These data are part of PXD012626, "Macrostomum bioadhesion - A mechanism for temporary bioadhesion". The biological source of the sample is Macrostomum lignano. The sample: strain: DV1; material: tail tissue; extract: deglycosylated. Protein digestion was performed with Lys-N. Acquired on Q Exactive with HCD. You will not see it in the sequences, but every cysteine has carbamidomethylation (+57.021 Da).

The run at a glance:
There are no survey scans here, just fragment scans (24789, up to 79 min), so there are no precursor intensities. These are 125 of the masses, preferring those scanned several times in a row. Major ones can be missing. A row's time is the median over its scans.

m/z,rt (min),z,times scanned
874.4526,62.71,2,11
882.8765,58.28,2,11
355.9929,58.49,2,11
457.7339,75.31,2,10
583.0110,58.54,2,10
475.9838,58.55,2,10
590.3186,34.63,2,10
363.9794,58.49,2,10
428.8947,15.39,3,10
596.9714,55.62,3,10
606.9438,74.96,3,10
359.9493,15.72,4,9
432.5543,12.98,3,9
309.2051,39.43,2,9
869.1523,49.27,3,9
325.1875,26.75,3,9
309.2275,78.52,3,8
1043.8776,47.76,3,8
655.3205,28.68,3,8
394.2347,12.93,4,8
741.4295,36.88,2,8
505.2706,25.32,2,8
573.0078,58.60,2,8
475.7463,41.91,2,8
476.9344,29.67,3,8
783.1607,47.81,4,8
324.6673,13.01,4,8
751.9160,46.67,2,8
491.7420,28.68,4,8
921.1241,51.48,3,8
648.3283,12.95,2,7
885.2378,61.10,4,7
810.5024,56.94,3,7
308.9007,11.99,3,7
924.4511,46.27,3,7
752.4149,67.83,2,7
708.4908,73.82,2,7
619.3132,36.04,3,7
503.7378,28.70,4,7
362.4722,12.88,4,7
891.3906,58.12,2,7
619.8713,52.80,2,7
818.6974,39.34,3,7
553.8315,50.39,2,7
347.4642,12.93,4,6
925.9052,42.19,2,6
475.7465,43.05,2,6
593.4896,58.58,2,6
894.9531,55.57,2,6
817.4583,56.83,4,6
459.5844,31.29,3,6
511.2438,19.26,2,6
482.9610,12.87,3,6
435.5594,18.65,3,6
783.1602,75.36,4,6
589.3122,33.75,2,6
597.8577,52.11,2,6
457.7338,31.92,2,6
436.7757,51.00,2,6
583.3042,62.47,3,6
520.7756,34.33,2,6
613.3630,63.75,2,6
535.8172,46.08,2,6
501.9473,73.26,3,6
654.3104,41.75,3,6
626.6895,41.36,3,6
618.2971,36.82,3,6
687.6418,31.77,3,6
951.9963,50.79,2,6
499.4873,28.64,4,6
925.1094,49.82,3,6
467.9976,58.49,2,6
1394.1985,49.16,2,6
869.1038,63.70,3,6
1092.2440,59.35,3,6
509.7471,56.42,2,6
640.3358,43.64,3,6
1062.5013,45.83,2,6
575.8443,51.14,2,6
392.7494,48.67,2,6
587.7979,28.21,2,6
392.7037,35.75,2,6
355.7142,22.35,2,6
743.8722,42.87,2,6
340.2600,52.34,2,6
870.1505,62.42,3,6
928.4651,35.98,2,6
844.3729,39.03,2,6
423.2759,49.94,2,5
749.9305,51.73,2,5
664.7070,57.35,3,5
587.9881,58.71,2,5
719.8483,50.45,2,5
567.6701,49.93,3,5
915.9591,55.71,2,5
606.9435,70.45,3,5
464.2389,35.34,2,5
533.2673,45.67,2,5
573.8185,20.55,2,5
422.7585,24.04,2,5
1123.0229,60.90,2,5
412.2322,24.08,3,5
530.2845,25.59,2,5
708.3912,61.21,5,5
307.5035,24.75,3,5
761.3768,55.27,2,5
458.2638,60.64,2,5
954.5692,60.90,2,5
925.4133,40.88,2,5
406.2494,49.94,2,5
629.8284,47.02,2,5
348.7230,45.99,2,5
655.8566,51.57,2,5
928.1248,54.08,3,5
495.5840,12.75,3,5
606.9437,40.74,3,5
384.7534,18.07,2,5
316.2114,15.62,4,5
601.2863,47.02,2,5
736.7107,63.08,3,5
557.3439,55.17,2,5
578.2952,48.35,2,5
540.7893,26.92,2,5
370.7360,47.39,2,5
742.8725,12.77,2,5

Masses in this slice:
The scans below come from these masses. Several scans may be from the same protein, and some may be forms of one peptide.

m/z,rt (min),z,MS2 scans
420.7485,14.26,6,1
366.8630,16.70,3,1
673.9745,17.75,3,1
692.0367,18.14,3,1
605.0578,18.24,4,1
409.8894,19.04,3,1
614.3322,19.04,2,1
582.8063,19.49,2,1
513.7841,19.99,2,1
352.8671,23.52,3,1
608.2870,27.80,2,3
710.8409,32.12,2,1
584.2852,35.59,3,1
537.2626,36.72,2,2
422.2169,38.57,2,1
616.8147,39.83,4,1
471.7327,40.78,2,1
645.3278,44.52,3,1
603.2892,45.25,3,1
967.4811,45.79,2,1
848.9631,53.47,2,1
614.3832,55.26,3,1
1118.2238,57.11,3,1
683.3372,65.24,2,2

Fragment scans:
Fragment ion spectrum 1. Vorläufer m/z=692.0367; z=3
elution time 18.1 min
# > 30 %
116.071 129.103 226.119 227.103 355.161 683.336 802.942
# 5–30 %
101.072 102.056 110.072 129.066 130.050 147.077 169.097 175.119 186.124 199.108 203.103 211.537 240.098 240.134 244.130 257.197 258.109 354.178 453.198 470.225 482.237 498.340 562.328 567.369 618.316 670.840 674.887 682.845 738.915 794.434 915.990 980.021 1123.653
Fragment matches: [(116.071, "y1+"), (244.130, "y2+"), (470.225, "y4+"), (257.197, "b2+"), (129.103, "b2++"), (498.340, "b5+"), (1123.653, "b11+"), (562.328, "b11++"), (674.887, "b13++"), (738.915, "b14++"), (802.942, "b15++"), (915.990, "b17++"), (980.021, "b18++"), (226.119, "y2-H2O+"), (227.103, "y2-NH3+"), (355.161, "y3-H2O+"), (453.198, "y4-NH3+"), (794.434, "b15-NH3++"), (169.097, "internal-PA"), (240.098, "internal-EQ-H2O"), (240.134, "internal-PAA"), (258.109, "internal-EQ"), (354.178, "internal-PQQ"), (482.237, "internal-PQQQ"), (101.072, "Q immonium"), (102.056, "E immonium")]
Proposed peptide: KKAAVEEKPAAPQQQPEQP
Confidence: 90%
From: Dihydrolipoyllysine-residue succinyltransferase component of 2-oxoglutarate dehydrogenase complex, mitochondrial (BOX15_Mlig005904g2, A0A267F7G0)

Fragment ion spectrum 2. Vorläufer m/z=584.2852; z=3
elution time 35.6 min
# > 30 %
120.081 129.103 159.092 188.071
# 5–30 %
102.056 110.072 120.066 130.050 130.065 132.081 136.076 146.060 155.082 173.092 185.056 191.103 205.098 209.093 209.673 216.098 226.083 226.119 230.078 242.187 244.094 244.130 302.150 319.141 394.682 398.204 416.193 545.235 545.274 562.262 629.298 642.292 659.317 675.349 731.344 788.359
Fragment matches: [(120.066, "y1+"), (191.103, "y2+"), (242.187, "b2+"), (629.298, "b12++"), (731.344, "b14++"), (102.056, "y1-H2O+"), (173.092, "y2-H2O+"), (110.072, "H immonium"), (120.081, "F immonium"), (159.092, "W immonium")]
Proposed peptide: KLGWSSSSHATDFGVAT
Confidence: 90%
From: Uncharacterized protein (BOX15_Mlig009193g1, A0A267G065)

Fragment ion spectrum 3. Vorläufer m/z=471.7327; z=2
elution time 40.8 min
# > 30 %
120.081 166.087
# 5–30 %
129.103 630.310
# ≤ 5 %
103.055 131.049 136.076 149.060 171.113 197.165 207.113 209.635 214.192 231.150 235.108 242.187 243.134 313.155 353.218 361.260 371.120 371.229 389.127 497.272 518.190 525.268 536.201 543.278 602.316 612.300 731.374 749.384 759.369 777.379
Fragment matches: [(166.087, "y1+"), (313.155, "y2+"), (242.187, "b2+"), (371.229, "b3+"), (543.278, "b5+"), (630.310, "b6+"), (777.379, "b7+"), (353.218, "b3-H2O+"), (525.268, "b5-H2O+"), (612.300, "b6-H2O+"), (759.369, "b7-H2O+"), (214.192, "a2+"), (602.316, "a6+"), (749.384, "a7+"), (207.113, "internal-SF-CO"), (235.108, "internal-SF"), (243.134, "internal-LE"), (120.081, "F immonium")]
Proposed peptide: KLEGDSFF
Confidence: 99%
From: Uncharacterized protein (BOX15_Mlig009193g1, A0A267G065)

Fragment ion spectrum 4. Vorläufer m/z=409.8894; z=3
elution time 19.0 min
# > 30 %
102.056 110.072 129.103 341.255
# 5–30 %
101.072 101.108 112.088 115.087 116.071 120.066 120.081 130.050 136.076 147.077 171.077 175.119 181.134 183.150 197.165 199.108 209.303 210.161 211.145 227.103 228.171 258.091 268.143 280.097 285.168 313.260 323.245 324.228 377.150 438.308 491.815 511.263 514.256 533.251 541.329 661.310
Fragment matches: [(120.066, "y1+"), (280.097, "y2+"), (377.150, "y3+"), (533.251, "y4+"), (661.310, "y5+"), (228.171, "b2+"), (341.255, "b3+"), (438.308, "b4+"), (102.056, "y1-H2O+"), (210.161, "b2-H2O+"), (211.145, "b2-NH3+"), (323.245, "b3-H2O+"), (324.228, "b3-NH3+"), (101.108, "a1+"), (313.260, "a3+"), (511.263, "internal-PEQR"), (101.072, "Q immonium"), (112.088, "R-NH3 immonium")]
Proposed peptide: KVLPEQRPCT
Confidence: 99%
From: Uncharacterized protein (BOX15_Mlig022832g1, A0A267DQG2)

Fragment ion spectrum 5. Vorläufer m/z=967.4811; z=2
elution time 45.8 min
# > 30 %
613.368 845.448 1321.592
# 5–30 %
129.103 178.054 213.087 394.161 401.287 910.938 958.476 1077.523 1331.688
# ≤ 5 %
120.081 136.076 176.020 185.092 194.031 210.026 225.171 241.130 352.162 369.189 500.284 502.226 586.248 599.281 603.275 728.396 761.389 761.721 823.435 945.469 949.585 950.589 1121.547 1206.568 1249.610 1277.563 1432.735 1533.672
Fragment matches: [(401.287, "y3+"), (613.368, "y5+"), (728.396, "y6+"), (1121.547, "y9+"), (1331.688, "y11+"), (1432.735, "y12+"), (845.448, "y14++"), (502.226, "b4+"), (603.275, "b5+"), (1077.523, "b9+"), (1206.568, "b10+"), (1321.592, "b11+"), (1533.672, "b13+"), (586.248, "b5-NH3+"), (958.476, "parent-H2O++"), (185.092, "internal-DP-CO"), (213.087, "internal-DP"), (369.189, "internal-PDR"), (394.161, "internal-TYE"), (136.076, "Y immonium")]
Proposed peptide: (+42.01)-SDTRTPITYEDPDRLL
Confidence: 99%
From: NADH dehydrogenase [ubiquinone] iron-sulfur protein 5 (A0A1I8HQS2)

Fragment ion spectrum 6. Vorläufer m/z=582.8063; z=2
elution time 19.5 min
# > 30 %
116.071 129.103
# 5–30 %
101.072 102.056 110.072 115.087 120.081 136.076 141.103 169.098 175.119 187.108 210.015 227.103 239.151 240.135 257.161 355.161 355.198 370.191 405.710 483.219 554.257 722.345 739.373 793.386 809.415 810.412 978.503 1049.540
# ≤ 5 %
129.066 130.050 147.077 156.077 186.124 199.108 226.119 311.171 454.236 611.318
Fragment matches: [(116.071, "y1+"), (187.108, "y2+"), (355.198, "y4+"), (257.161, "b2+"), (611.318, "b5+"), (739.373, "b6+"), (370.191, "b6++"), (810.412, "b7+"), (405.710, "b7++"), (454.236, "b8++"), (978.503, "b9+"), (1049.540, "b10+"), (169.098, "y2-H2O+"), (239.151, "b2-H2O+"), (240.135, "b2-NH3+"), (722.345, "b6-NH3+"), (793.386, "b7-NH3+"), (199.108, "internal-PE-CO"), (226.119, "internal-QP"), (227.103, "internal-PE"), (311.171, "internal-APAA"), (355.161, "internal-QPE"), (483.219, "internal-QPEQ"), (554.257, "internal-PEQQA"), (101.072, "Q immonium"), (102.056, "E immonium")]
Proposed peptide: KQPEQQAPAAP
Confidence: 99%
From: Dihydrolipoyllysine-residue succinyltransferase component of 2-oxoglutarate dehydrogenase complex, mitochondrial (BOX15_Mlig005904g2, A0A267F7G0)

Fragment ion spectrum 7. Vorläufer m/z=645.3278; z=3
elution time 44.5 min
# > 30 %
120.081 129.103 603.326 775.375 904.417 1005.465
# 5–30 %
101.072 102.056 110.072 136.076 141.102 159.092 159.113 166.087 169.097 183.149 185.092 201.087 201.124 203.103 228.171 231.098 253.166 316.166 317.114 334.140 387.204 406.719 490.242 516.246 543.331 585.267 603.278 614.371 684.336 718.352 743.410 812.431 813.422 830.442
Fragment matches: [(334.140, "y2+"), (490.242, "y3+"), (603.326, "y4+"), (718.352, "y5+"), (775.375, "y6+"), (904.417, "y7+"), (1005.465, "y8+"), (228.171, "b2+"), (543.331, "b5+"), (614.371, "b6+"), (743.410, "b7+"), (830.442, "b8+"), (812.431, "b8-H2O+"), (813.422, "b8-NH3+"), (406.719, "b8-H2O++"), (141.102, "internal-PA-CO"), (169.097, "internal-PA"), (201.087, "internal-AE"), (201.124, "internal-VT"), (203.103, "internal-TE-CO"), (231.098, "internal-TE"), (316.166, "internal-PAF"), (387.204, "internal-PAFA"), (516.246, "internal-PAFAE"), (603.278, "internal-PAFAES"), (102.056, "E immonium"), (120.081, "F immonium"), (159.092, "W immonium")]
Proposed peptide: KVPAFAESVTEGDIRWE
Confidence: 99%
From: Dihydrolipoyllysine-residue succinyltransferase component of 2-oxoglutarate dehydrogenase complex, mitochondrial (BOX15_Mlig005904g2, A0A267F7G0)

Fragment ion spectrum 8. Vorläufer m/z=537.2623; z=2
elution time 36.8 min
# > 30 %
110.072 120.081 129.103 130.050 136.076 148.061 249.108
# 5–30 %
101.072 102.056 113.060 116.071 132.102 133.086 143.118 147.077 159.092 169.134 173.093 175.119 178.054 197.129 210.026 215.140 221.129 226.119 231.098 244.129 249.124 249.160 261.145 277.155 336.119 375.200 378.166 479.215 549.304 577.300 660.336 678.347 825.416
Fragment matches: [(148.061, "y1+"), (249.108, "y2+"), (244.129, "b2+"), (577.300, "b5+"), (678.347, "b6+"), (825.416, "b7+"), (130.050, "y1-H2O+"), (231.098, "y2-H2O+"), (378.166, "y3-H2O+"), (479.215, "y4-H2O+"), (226.119, "b2-H2O+"), (660.336, "b6-H2O+"), (549.304, "a5+"), (197.129, "internal-IT-H2O"), (215.140, "internal-IT"), (221.129, "internal-TF-CO"), (249.124, "internal-TF"), (336.119, "internal-DYG"), (102.056, "E immonium"), (120.081, "F immonium"), (136.076, "Y immonium")]
Proposed peptide: KDYGITFTE
Confidence: 99%
From: Uncharacterized protein (BOX15_Mlig009193g1, A0A267G065)

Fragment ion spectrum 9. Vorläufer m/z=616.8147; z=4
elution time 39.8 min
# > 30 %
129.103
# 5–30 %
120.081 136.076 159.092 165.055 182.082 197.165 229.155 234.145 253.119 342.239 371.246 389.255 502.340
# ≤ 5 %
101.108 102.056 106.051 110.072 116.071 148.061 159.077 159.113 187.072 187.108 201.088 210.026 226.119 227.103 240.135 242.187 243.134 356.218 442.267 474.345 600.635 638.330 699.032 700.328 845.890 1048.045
Fragment matches: [(106.051, "y1+"), (234.145, "y2+"), (700.328, "b12++"), (845.890, "b15++"), (226.119, "b2-H2O+"), (227.103, "b2-NH3+"), (101.108, "a1+"), (442.267, "internal-KAEI"), (102.056, "E immonium"), (120.081, "F immonium"), (136.076, "Y immonium")]
Proposed peptide: KDASDLFSRDYTFGSVKAEIKS
Confidence: 60%
Competing matches: other [40%]
From: Uncharacterized protein (BOX15_Mlig009193g1, A0A267G065), if the peptide is right

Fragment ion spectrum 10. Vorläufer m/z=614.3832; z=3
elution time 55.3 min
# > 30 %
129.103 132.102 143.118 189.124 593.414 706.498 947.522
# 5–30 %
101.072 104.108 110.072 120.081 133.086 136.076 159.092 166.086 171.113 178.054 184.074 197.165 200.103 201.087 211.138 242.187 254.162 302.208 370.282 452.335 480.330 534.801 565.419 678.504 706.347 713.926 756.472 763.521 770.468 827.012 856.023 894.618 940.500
Fragment matches: [(132.102, "y1+"), (189.124, "y2+"), (302.208, "y3+"), (894.618, "y8+"), (242.187, "b2+"), (370.282, "b3+"), (947.522, "b8+"), (713.926, "b12++"), (770.468, "b13++"), (827.012, "b14++"), (171.113, "y2-H2O+"), (254.162, "internal-PR"), (480.330, "internal-PRIL"), (593.414, "internal-PRILL"), (706.498, "internal-PRILLL"), (120.081, "F immonium")]
Proposed peptide: KIKSFVEDPRILLLGL
Confidence: 90%
From: Dihydrolipoyllysine-residue succinyltransferase component of 2-oxoglutarate dehydrogenase complex, mitochondrial (BOX15_Mlig005904g2, A0A267F7G0)

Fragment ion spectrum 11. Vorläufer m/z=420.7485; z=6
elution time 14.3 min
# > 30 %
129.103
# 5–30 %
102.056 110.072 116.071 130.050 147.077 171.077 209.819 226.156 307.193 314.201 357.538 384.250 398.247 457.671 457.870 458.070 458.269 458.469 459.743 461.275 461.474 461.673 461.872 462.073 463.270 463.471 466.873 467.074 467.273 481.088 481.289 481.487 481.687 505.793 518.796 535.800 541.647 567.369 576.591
Fragment matches: nothing assigned
Proposed peptide: unidentified

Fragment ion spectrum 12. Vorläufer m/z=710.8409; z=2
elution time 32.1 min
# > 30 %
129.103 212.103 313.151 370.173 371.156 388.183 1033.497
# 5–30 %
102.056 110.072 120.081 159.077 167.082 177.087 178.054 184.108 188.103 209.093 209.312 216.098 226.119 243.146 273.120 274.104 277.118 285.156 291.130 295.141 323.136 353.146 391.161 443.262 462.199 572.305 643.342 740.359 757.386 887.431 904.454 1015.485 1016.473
Fragment matches: [(177.087, "y2+"), (291.130, "y3+"), (388.183, "y4+"), (243.146, "b2+"), (443.262, "b4+"), (572.305, "b5+"), (643.342, "b6+"), (757.386, "b7+"), (904.454, "b8+"), (1033.497, "b9+"), (159.077, "y2-H2O+"), (273.120, "y3-H2O+"), (274.104, "y3-NH3+"), (370.173, "y4-H2O+"), (371.156, "y4-NH3+"), (226.119, "b2-NH3+"), (313.151, "b3-NH3+"), (740.359, "b7-NH3+"), (887.431, "b8-NH3+"), (1015.485, "b9-H2O+"), (1016.473, "b9-NH3+"), (184.108, "internal-PN-CO"), (188.103, "internal-NT-CO"), (212.103, "internal-PN"), (216.098, "internal-NT"), (277.118, "internal-FE"), (391.161, "internal-NFE"), (462.199, "internal-EANF"), (102.056, "E immonium"), (120.081, "F immonium")]
Proposed peptide: KNSLEANFEPNTG
Confidence: 99%
From: Uncharacterized protein (BOX15_Mlig009193g1, A0A267G065)

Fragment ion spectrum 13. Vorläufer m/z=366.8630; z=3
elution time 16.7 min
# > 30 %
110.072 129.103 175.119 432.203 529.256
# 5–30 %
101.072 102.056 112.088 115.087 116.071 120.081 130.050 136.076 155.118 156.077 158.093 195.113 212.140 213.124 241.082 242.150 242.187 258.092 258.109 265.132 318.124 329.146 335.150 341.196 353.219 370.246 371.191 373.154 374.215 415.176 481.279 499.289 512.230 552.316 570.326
Fragment matches: [(175.119, "y1+"), (335.150, "y2+"), (432.203, "y3+"), (529.256, "y4+"), (265.132, "y4++"), (242.187, "b2+"), (370.246, "b3+"), (499.289, "b4+"), (570.326, "b5+"), (158.093, "y1-NH3+"), (318.124, "y2-NH3+"), (415.176, "y3-NH3+"), (512.230, "y4-NH3+"), (353.219, "b3-NH3+"), (481.279, "b4-H2O+"), (552.316, "b5-H2O+"), (195.113, "internal-PP"), (242.150, "internal-LQ"), (258.092, "internal-PC"), (258.109, "internal-QE"), (329.146, "internal-QEA"), (371.191, "internal-LQE"), (101.072, "Q immonium"), (102.056, "E immonium"), (112.088, "R-NH3 immonium")]
Proposed peptide: KLQEAPPCR
Confidence: 99%
From: Uncharacterized protein (BOX15_Mlig022832g1, A0A267DQG2)

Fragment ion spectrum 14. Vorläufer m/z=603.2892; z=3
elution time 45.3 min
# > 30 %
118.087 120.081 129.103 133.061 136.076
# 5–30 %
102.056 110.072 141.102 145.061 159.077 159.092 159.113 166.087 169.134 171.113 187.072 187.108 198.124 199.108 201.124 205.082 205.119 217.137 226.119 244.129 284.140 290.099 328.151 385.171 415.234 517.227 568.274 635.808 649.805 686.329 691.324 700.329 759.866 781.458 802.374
Fragment matches: [(118.087, "y1+"), (205.119, "y2+"), (244.129, "b2+"), (517.227, "b5+"), (568.274, "b10++"), (649.805, "b11++"), (700.329, "b12++"), (802.374, "b14++"), (187.108, "y2-H2O+"), (226.119, "b2-H2O+"), (385.171, "b4-NH3+"), (691.324, "b12-H2O++"), (145.061, "internal-GS"), (159.077, "internal-AS"), (187.072, "internal-DA"), (120.081, "F immonium"), (136.076, "Y immonium")]
Proposed peptide: KDASDLFSRDYTFGSV
Confidence: 90%
From: Uncharacterized protein (BOX15_Mlig009193g1, A0A267G065)

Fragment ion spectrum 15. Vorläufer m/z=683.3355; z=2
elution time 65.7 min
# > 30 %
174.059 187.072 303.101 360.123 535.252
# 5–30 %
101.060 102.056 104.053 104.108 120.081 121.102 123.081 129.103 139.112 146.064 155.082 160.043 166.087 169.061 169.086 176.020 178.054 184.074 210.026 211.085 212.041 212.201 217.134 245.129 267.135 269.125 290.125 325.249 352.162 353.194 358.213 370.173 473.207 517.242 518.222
Fragment matches: nothing assigned
Proposed peptide: no reliable match

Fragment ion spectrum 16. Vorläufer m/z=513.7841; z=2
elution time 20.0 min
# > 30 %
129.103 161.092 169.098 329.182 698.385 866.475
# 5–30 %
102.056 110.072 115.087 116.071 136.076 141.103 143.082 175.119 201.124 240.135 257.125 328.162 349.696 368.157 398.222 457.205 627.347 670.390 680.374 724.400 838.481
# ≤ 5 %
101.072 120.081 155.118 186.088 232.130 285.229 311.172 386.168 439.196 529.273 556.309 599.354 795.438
Fragment matches: [(161.092, "y2+"), (232.130, "y3+"), (329.182, "y4+"), (556.309, "b6+"), (627.347, "b7+"), (698.385, "b8+"), (349.696, "b8++"), (795.438, "b9+"), (398.222, "b9++"), (866.475, "b10+"), (143.082, "y2-H2O+"), (311.172, "y4-H2O+"), (680.374, "b8-H2O+"), (599.354, "a7+"), (670.390, "a8+"), (838.481, "a10+"), (141.103, "internal-AP-CO"), (169.098, "internal-AP"), (186.088, "internal-AGG"), (240.135, "internal-AAP"), (257.125, "internal-AGGA"), (102.056, "E immonium")]
Proposed peptide: KIEAGGAAPAAA
Confidence: 90%
From: Dihydrolipoyllysine-residue succinyltransferase component of 2-oxoglutarate dehydrogenase complex, mitochondrial (BOX15_Mlig005904g2, A0A267F7G0)

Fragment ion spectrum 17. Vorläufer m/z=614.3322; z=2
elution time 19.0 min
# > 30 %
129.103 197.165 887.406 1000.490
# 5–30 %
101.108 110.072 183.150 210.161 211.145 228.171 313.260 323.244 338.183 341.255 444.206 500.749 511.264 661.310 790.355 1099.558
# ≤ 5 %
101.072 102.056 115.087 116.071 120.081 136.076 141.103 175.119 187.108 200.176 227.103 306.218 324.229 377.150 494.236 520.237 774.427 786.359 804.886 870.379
Same neutral mass as scan 4, at another charge and at about the same time. Shared peaks include that scan's b2+, b3+, y3+ and y5+.
Fragment matches: [(377.150, "y3+"), (661.310, "y5+"), (790.355, "y6+"), (887.406, "y7+"), (444.206, "y7++"), (1000.490, "y8+"), (500.749, "y8++"), (1099.558, "y9+"), (228.171, "b2+"), (341.255, "b3+"), (102.056, "y1-H2O+"), (870.379, "y7-NH3+"), (210.161, "b2-H2O+"), (211.145, "b2-NH3+"), (323.244, "b3-H2O+"), (324.229, "b3-NH3+"), (101.108, "a1+"), (200.176, "a2+"), (313.260, "a3+"), (227.103, "internal-PE"), (511.264, "internal-PEQR"), (101.072, "Q immonium")]
Proposed peptide: KVLPEQRPCT
Confidence: 99%
From: Uncharacterized protein (BOX15_Mlig022832g1, A0A267DQG2)

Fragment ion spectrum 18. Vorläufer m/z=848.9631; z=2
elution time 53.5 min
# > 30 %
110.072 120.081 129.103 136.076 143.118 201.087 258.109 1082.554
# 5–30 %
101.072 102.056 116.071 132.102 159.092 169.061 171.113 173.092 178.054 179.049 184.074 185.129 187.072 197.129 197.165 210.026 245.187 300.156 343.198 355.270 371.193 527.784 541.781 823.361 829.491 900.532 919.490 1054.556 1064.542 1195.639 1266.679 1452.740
Fragment matches: [(132.102, "y1+"), (245.187, "y2+"), (355.270, "b3+"), (919.490, "b9+"), (1082.554, "b10+"), (541.781, "b10++"), (1195.639, "b11+"), (1266.679, "b12+"), (1452.740, "b14+"), (1064.542, "b10-H2O+"), (1054.556, "a10+"), (258.109, "internal-AEG"), (300.156, "internal-EGL"), (371.193, "internal-IAEG"), (102.056, "E immonium"), (136.076, "Y immonium")]
Proposed peptide: KILGTEGGYYIAEGLL
Confidence: 90%
From: Protein kinase domain-containing protein (A0A1I8INK1)

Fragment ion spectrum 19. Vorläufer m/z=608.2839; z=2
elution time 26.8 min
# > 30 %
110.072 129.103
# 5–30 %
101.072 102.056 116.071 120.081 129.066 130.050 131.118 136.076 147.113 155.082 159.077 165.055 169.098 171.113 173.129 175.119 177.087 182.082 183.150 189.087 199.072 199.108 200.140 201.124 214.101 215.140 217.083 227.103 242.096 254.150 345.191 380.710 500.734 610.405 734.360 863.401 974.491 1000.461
Fragment matches: nothing assigned
Proposed peptide: unassigned

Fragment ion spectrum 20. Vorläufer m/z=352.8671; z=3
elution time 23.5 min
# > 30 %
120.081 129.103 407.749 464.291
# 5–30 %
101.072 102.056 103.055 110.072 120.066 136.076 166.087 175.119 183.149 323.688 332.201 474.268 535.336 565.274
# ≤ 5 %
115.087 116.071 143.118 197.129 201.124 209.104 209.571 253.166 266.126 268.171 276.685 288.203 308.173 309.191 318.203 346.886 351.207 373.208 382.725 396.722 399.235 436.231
Fragment matches: [(166.087, "y1+"), (535.336, "b5+"), (268.171, "b5++"), (332.201, "b6++"), (396.722, "b7++"), (323.688, "b6-NH3++"), (209.104, "internal-AH"), (266.126, "internal-HQ"), (308.173, "internal-VAH"), (436.231, "internal-VAHQ"), (101.072, "Q immonium"), (102.056, "E immonium"), (110.072, "H immonium"), (120.081, "F immonium")]
Proposed peptide: KVVAHQEVF
Confidence: 85%
Competing matches: other [15%]
From: Dihydrolipoyllysine-residue succinyltransferase component of 2-oxoglutarate dehydrogenase complex, mitochondrial (BOX15_Mlig005904g2, A0A267F7G0)

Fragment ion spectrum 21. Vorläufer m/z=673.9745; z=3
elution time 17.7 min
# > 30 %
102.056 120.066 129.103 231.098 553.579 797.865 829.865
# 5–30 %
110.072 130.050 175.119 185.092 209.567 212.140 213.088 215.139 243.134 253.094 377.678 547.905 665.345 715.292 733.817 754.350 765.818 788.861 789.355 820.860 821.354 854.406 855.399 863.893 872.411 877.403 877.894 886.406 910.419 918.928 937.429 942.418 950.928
Fragment matches: [(120.066, "y1+"), (754.350, "b7+"), (377.678, "b7++"), (829.865, "b16++"), (886.406, "b17++"), (950.928, "b18++"), (102.056, "y1-H2O+"), (231.098, "y2-H2O+"), (872.411, "y9-NH3+"), (212.140, "b2-H2O+"), (820.860, "b16-H2O++"), (821.354, "b16-NH3++"), (877.403, "b17-H2O++"), (877.894, "b17-NH3++"), (942.418, "b18-NH3++"), (215.139, "internal-LE-CO"), (243.134, "internal-LE"), (253.094, "internal-HD"), (110.072, "H immonium")]
Proposed peptide: KTTGNHDM(+15.99)ETGRAAGDLET
Confidence: 60%
Competing matches: other [40%]
From: Uncharacterized protein (BOX15_Mlig009193g1, A0A267G065), if the peptide is right

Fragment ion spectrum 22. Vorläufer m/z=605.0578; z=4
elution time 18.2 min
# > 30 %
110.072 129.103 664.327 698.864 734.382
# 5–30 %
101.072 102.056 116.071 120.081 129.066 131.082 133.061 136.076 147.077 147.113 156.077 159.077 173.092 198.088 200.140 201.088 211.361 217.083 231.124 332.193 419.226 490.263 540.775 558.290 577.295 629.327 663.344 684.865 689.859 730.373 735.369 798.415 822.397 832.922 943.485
Fragment matches: [(147.113, "y1+"), (332.193, "y4+"), (419.226, "y5+"), (490.263, "y6+"), (577.295, "y7+"), (664.327, "y8+"), (735.369, "y9+"), (822.397, "y10+"), (200.140, "b2+"), (558.290, "b6+"), (629.327, "b7+"), (730.373, "b8+"), (663.344, "b14++"), (698.864, "b15++"), (734.382, "b16++"), (798.415, "b17++"), (129.103, "y1-H2O+"), (689.859, "b15-H2O++"), (832.922, "b18-H2O++"), (129.066, "internal-GA"), (131.082, "internal-AS-CO"), (159.077, "internal-AS"), (173.092, "internal-AT"), (101.072, "Q immonium")]
Proposed peptide: KATAADATPSRPASAAQSASSASGGAK
Confidence: 99%
From: Uncharacterized protein (BOX15_Mlig026072g1, A0A267DYP6)

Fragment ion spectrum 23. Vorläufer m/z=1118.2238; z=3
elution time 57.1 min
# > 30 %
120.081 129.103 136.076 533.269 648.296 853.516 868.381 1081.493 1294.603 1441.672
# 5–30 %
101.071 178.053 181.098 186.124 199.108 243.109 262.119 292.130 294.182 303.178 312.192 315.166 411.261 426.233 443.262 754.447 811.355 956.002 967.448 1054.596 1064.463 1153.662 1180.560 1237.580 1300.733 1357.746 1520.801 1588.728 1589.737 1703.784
Fragment matches: [(303.178, "y2+"), (533.269, "y4+"), (648.296, "y5+"), (811.355, "y6+"), (868.381, "y7+"), (967.448, "y8+"), (1081.493, "y9+"), (1180.560, "y10+"), (1237.580, "y11+"), (1294.603, "y12+"), (1441.672, "y13+"), (1588.728, "y14+"), (443.262, "b4+"), (754.447, "b7+"), (853.516, "b8+"), (1054.596, "b11+"), (1153.662, "b12+"), (1300.733, "b13+"), (1357.746, "b14+"), (1520.801, "b15+"), (1064.463, "y9-NH3+"), (199.108, "b2-NH3+"), (426.233, "b4-NH3+"), (243.109, "internal-QN"), (262.119, "internal-NF"), (292.130, "internal-YQ"), (294.182, "internal-LPT-H2O"), (312.192, "internal-LPT"), (315.166, "internal-SNL"), (411.261, "internal-PTLV"), (101.071, "Q immonium"), (120.081, "F immonium"), (136.076, "Y immonium"), (1589.737, "y14+ iso1")]
Proposed peptide: KSNLPTLVGSGVFGYQNFFGGVNVGYDTERQ as its M+2 isotope
Confidence: 95%
From: Uncharacterized protein (BOX15_Mlig009193g1, A0A267G065)

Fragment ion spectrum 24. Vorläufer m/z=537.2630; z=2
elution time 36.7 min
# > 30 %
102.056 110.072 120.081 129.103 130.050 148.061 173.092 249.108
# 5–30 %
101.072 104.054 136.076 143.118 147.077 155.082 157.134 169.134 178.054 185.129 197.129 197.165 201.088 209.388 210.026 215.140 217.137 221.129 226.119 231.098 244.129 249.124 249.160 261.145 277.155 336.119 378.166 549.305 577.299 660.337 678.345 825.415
The same precursor as scan 8 and at about the same time. The peaks in common include that scan's b2+, b5+, b6+, b7+, y1+ and y2+.
Fragment matches: [(148.061, "y1+"), (249.108, "y2+"), (244.129, "b2+"), (577.299, "b5+"), (678.345, "b6+"), (825.415, "b7+"), (130.050, "y1-H2O+"), (231.098, "y2-H2O+"), (378.166, "y3-H2O+"), (226.119, "b2-H2O+"), (660.337, "b6-H2O+"), (549.305, "a5+"), (197.129, "internal-IT-H2O"), (215.140, "internal-IT"), (221.129, "internal-TF-CO"), (249.124, "internal-TF"), (336.119, "internal-DYG"), (102.056, "E immonium"), (120.081, "F immonium"), (136.076, "Y immonium")]
Proposed peptide: KDYGITFTE
Confidence: 99%
From: Uncharacterized protein (BOX15_Mlig009193g1, A0A267G065)

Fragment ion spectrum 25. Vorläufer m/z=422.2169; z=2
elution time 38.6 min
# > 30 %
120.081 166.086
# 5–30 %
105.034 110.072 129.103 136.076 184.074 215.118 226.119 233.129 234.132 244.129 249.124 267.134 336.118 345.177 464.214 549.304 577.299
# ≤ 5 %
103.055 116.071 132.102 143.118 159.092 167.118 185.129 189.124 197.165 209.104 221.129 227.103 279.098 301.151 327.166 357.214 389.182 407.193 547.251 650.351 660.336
Fragment matches: [(166.086, "y1+"), (267.134, "y2+"), (244.129, "b2+"), (407.193, "b3+"), (464.214, "b4+"), (577.299, "b5+"), (249.124, "y2-H2O+"), (226.119, "b2-H2O+"), (227.103, "b2-NH3+"), (389.182, "b3-H2O+"), (660.336, "b6-H2O+"), (549.304, "a5+"), (279.098, "internal-DY"), (336.118, "internal-DYG"), (120.081, "F immonium"), (136.076, "Y immonium")]
Proposed peptide: KDYGITF
Confidence: 99%
From: Uncharacterized protein (BOX15_Mlig009193g1, A0A267G065)

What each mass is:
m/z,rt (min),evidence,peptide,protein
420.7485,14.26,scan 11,unknown,-
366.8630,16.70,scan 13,KLQEAPPCR,Uncharacterized protein (A0A267DQG2)
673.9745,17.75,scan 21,KTTGNHDM(+15.99)ETGRAAGDLET (uncertain),"Uncharacterized protein (A0A267G065), if the peptide is right"
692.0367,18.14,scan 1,KKAAVEEKPAAPQQQPEQP,"Dihydrolipoyllysine-residue succinyltransferase component of 2-oxoglutarate dehydrogenase complex, mitochondrial (A0A267F7G0)"
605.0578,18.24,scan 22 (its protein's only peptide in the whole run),KATAADATPSRPASAAQSASSASGGAK,Uncharacterized protein (A0A267DYP6) (rests on one peptide)
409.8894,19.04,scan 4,KVLPEQRPCT,Uncharacterized protein (A0A267DQG2)
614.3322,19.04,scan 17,KVLPEQRPCT,Uncharacterized protein (A0A267DQG2)
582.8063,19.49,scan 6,KQPEQQAPAAP,"Dihydrolipoyllysine-residue succinyltransferase component of 2-oxoglutarate dehydrogenase complex, mitochondrial (A0A267F7G0)"
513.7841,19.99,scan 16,KIEAGGAAPAAA,"Dihydrolipoyllysine-residue succinyltransferase component of 2-oxoglutarate dehydrogenase complex, mitochondrial (A0A267F7G0)"
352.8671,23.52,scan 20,KVVAHQEVF,"Dihydrolipoyllysine-residue succinyltransferase component of 2-oxoglutarate dehydrogenase complex, mitochondrial (A0A267F7G0)"
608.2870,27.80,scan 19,unknown,-
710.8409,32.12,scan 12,KNSLEANFEPNTG,Uncharacterized protein (A0A267G065)
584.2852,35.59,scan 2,KLGWSSSSHATDFGVAT,Uncharacterized protein (A0A267G065)
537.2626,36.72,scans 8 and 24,KDYGITFTE,Uncharacterized protein (A0A267G065)
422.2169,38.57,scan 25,KDYGITF,Uncharacterized protein (A0A267G065)
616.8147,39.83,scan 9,KDASDLFSRDYTFGSVKAEIKS (uncertain),"Uncharacterized protein (A0A267G065), if the peptide is right"
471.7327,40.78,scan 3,KLEGDSFF,Uncharacterized protein (A0A267G065)
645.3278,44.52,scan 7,KVPAFAESVTEGDIRWE,"Dihydrolipoyllysine-residue succinyltransferase component of 2-oxoglutarate dehydrogenase complex, mitochondrial (A0A267F7G0)"
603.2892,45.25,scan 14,KDASDLFSRDYTFGSV,Uncharacterized protein (A0A267G065)
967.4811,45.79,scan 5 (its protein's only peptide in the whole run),(+42.01)-SDTRTPITYEDPDRLL,NADH dehydrogenase [ubiquinone] iron-sulfur protein 5 (A0A1I8HQS2) (rests on one peptide)
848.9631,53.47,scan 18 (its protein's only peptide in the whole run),KILGTEGGYYIAEGLL,Protein kinase domain-containing protein (A0A1I8INK1) (rests on one peptide)
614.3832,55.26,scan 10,KIKSFVEDPRILLLGL,"Dihydrolipoyllysine-residue succinyltransferase component of 2-oxoglutarate dehydrogenase complex, mitochondrial (A0A267F7G0)"
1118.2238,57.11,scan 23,KSNLPTLVGSGVFGYQNFFGGVNVGYDTERQ as its M+2 isotope,Uncharacterized protein (A0A267G065)
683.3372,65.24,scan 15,unknown,-

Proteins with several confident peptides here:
- Scans 1, 6, 7, 10, 16 and 20: 6 peptides of Dihydrolipoyllysine-residue succinyltransferase component of 2-oxoglutarate dehydrogenase complex, mitochondrial (BOX15_Mlig005904g2, A0A267F7G0). These scans cover residues 84-100, 143-163, 167-196 and 449-464 of its 464 residues.
- Scans 2, 3, 8, 12, 14, 23, 24 and 25: 7 peptides of Uncharacterized protein (BOX15_Mlig009193g1, A0A267G065). These scans cover residues 11-26, 64-72, 95-107, 131-161, 206-222 and 225-232 of its 282 residues. Scans 9 and 21 may belong here too.
- Scans 4, 13 and 17: 2 peptides of Uncharacterized protein (BOX15_Mlig022832g1, A0A267DQG2). These scans cover residues 68-76 and 135-144 of its 205 residues.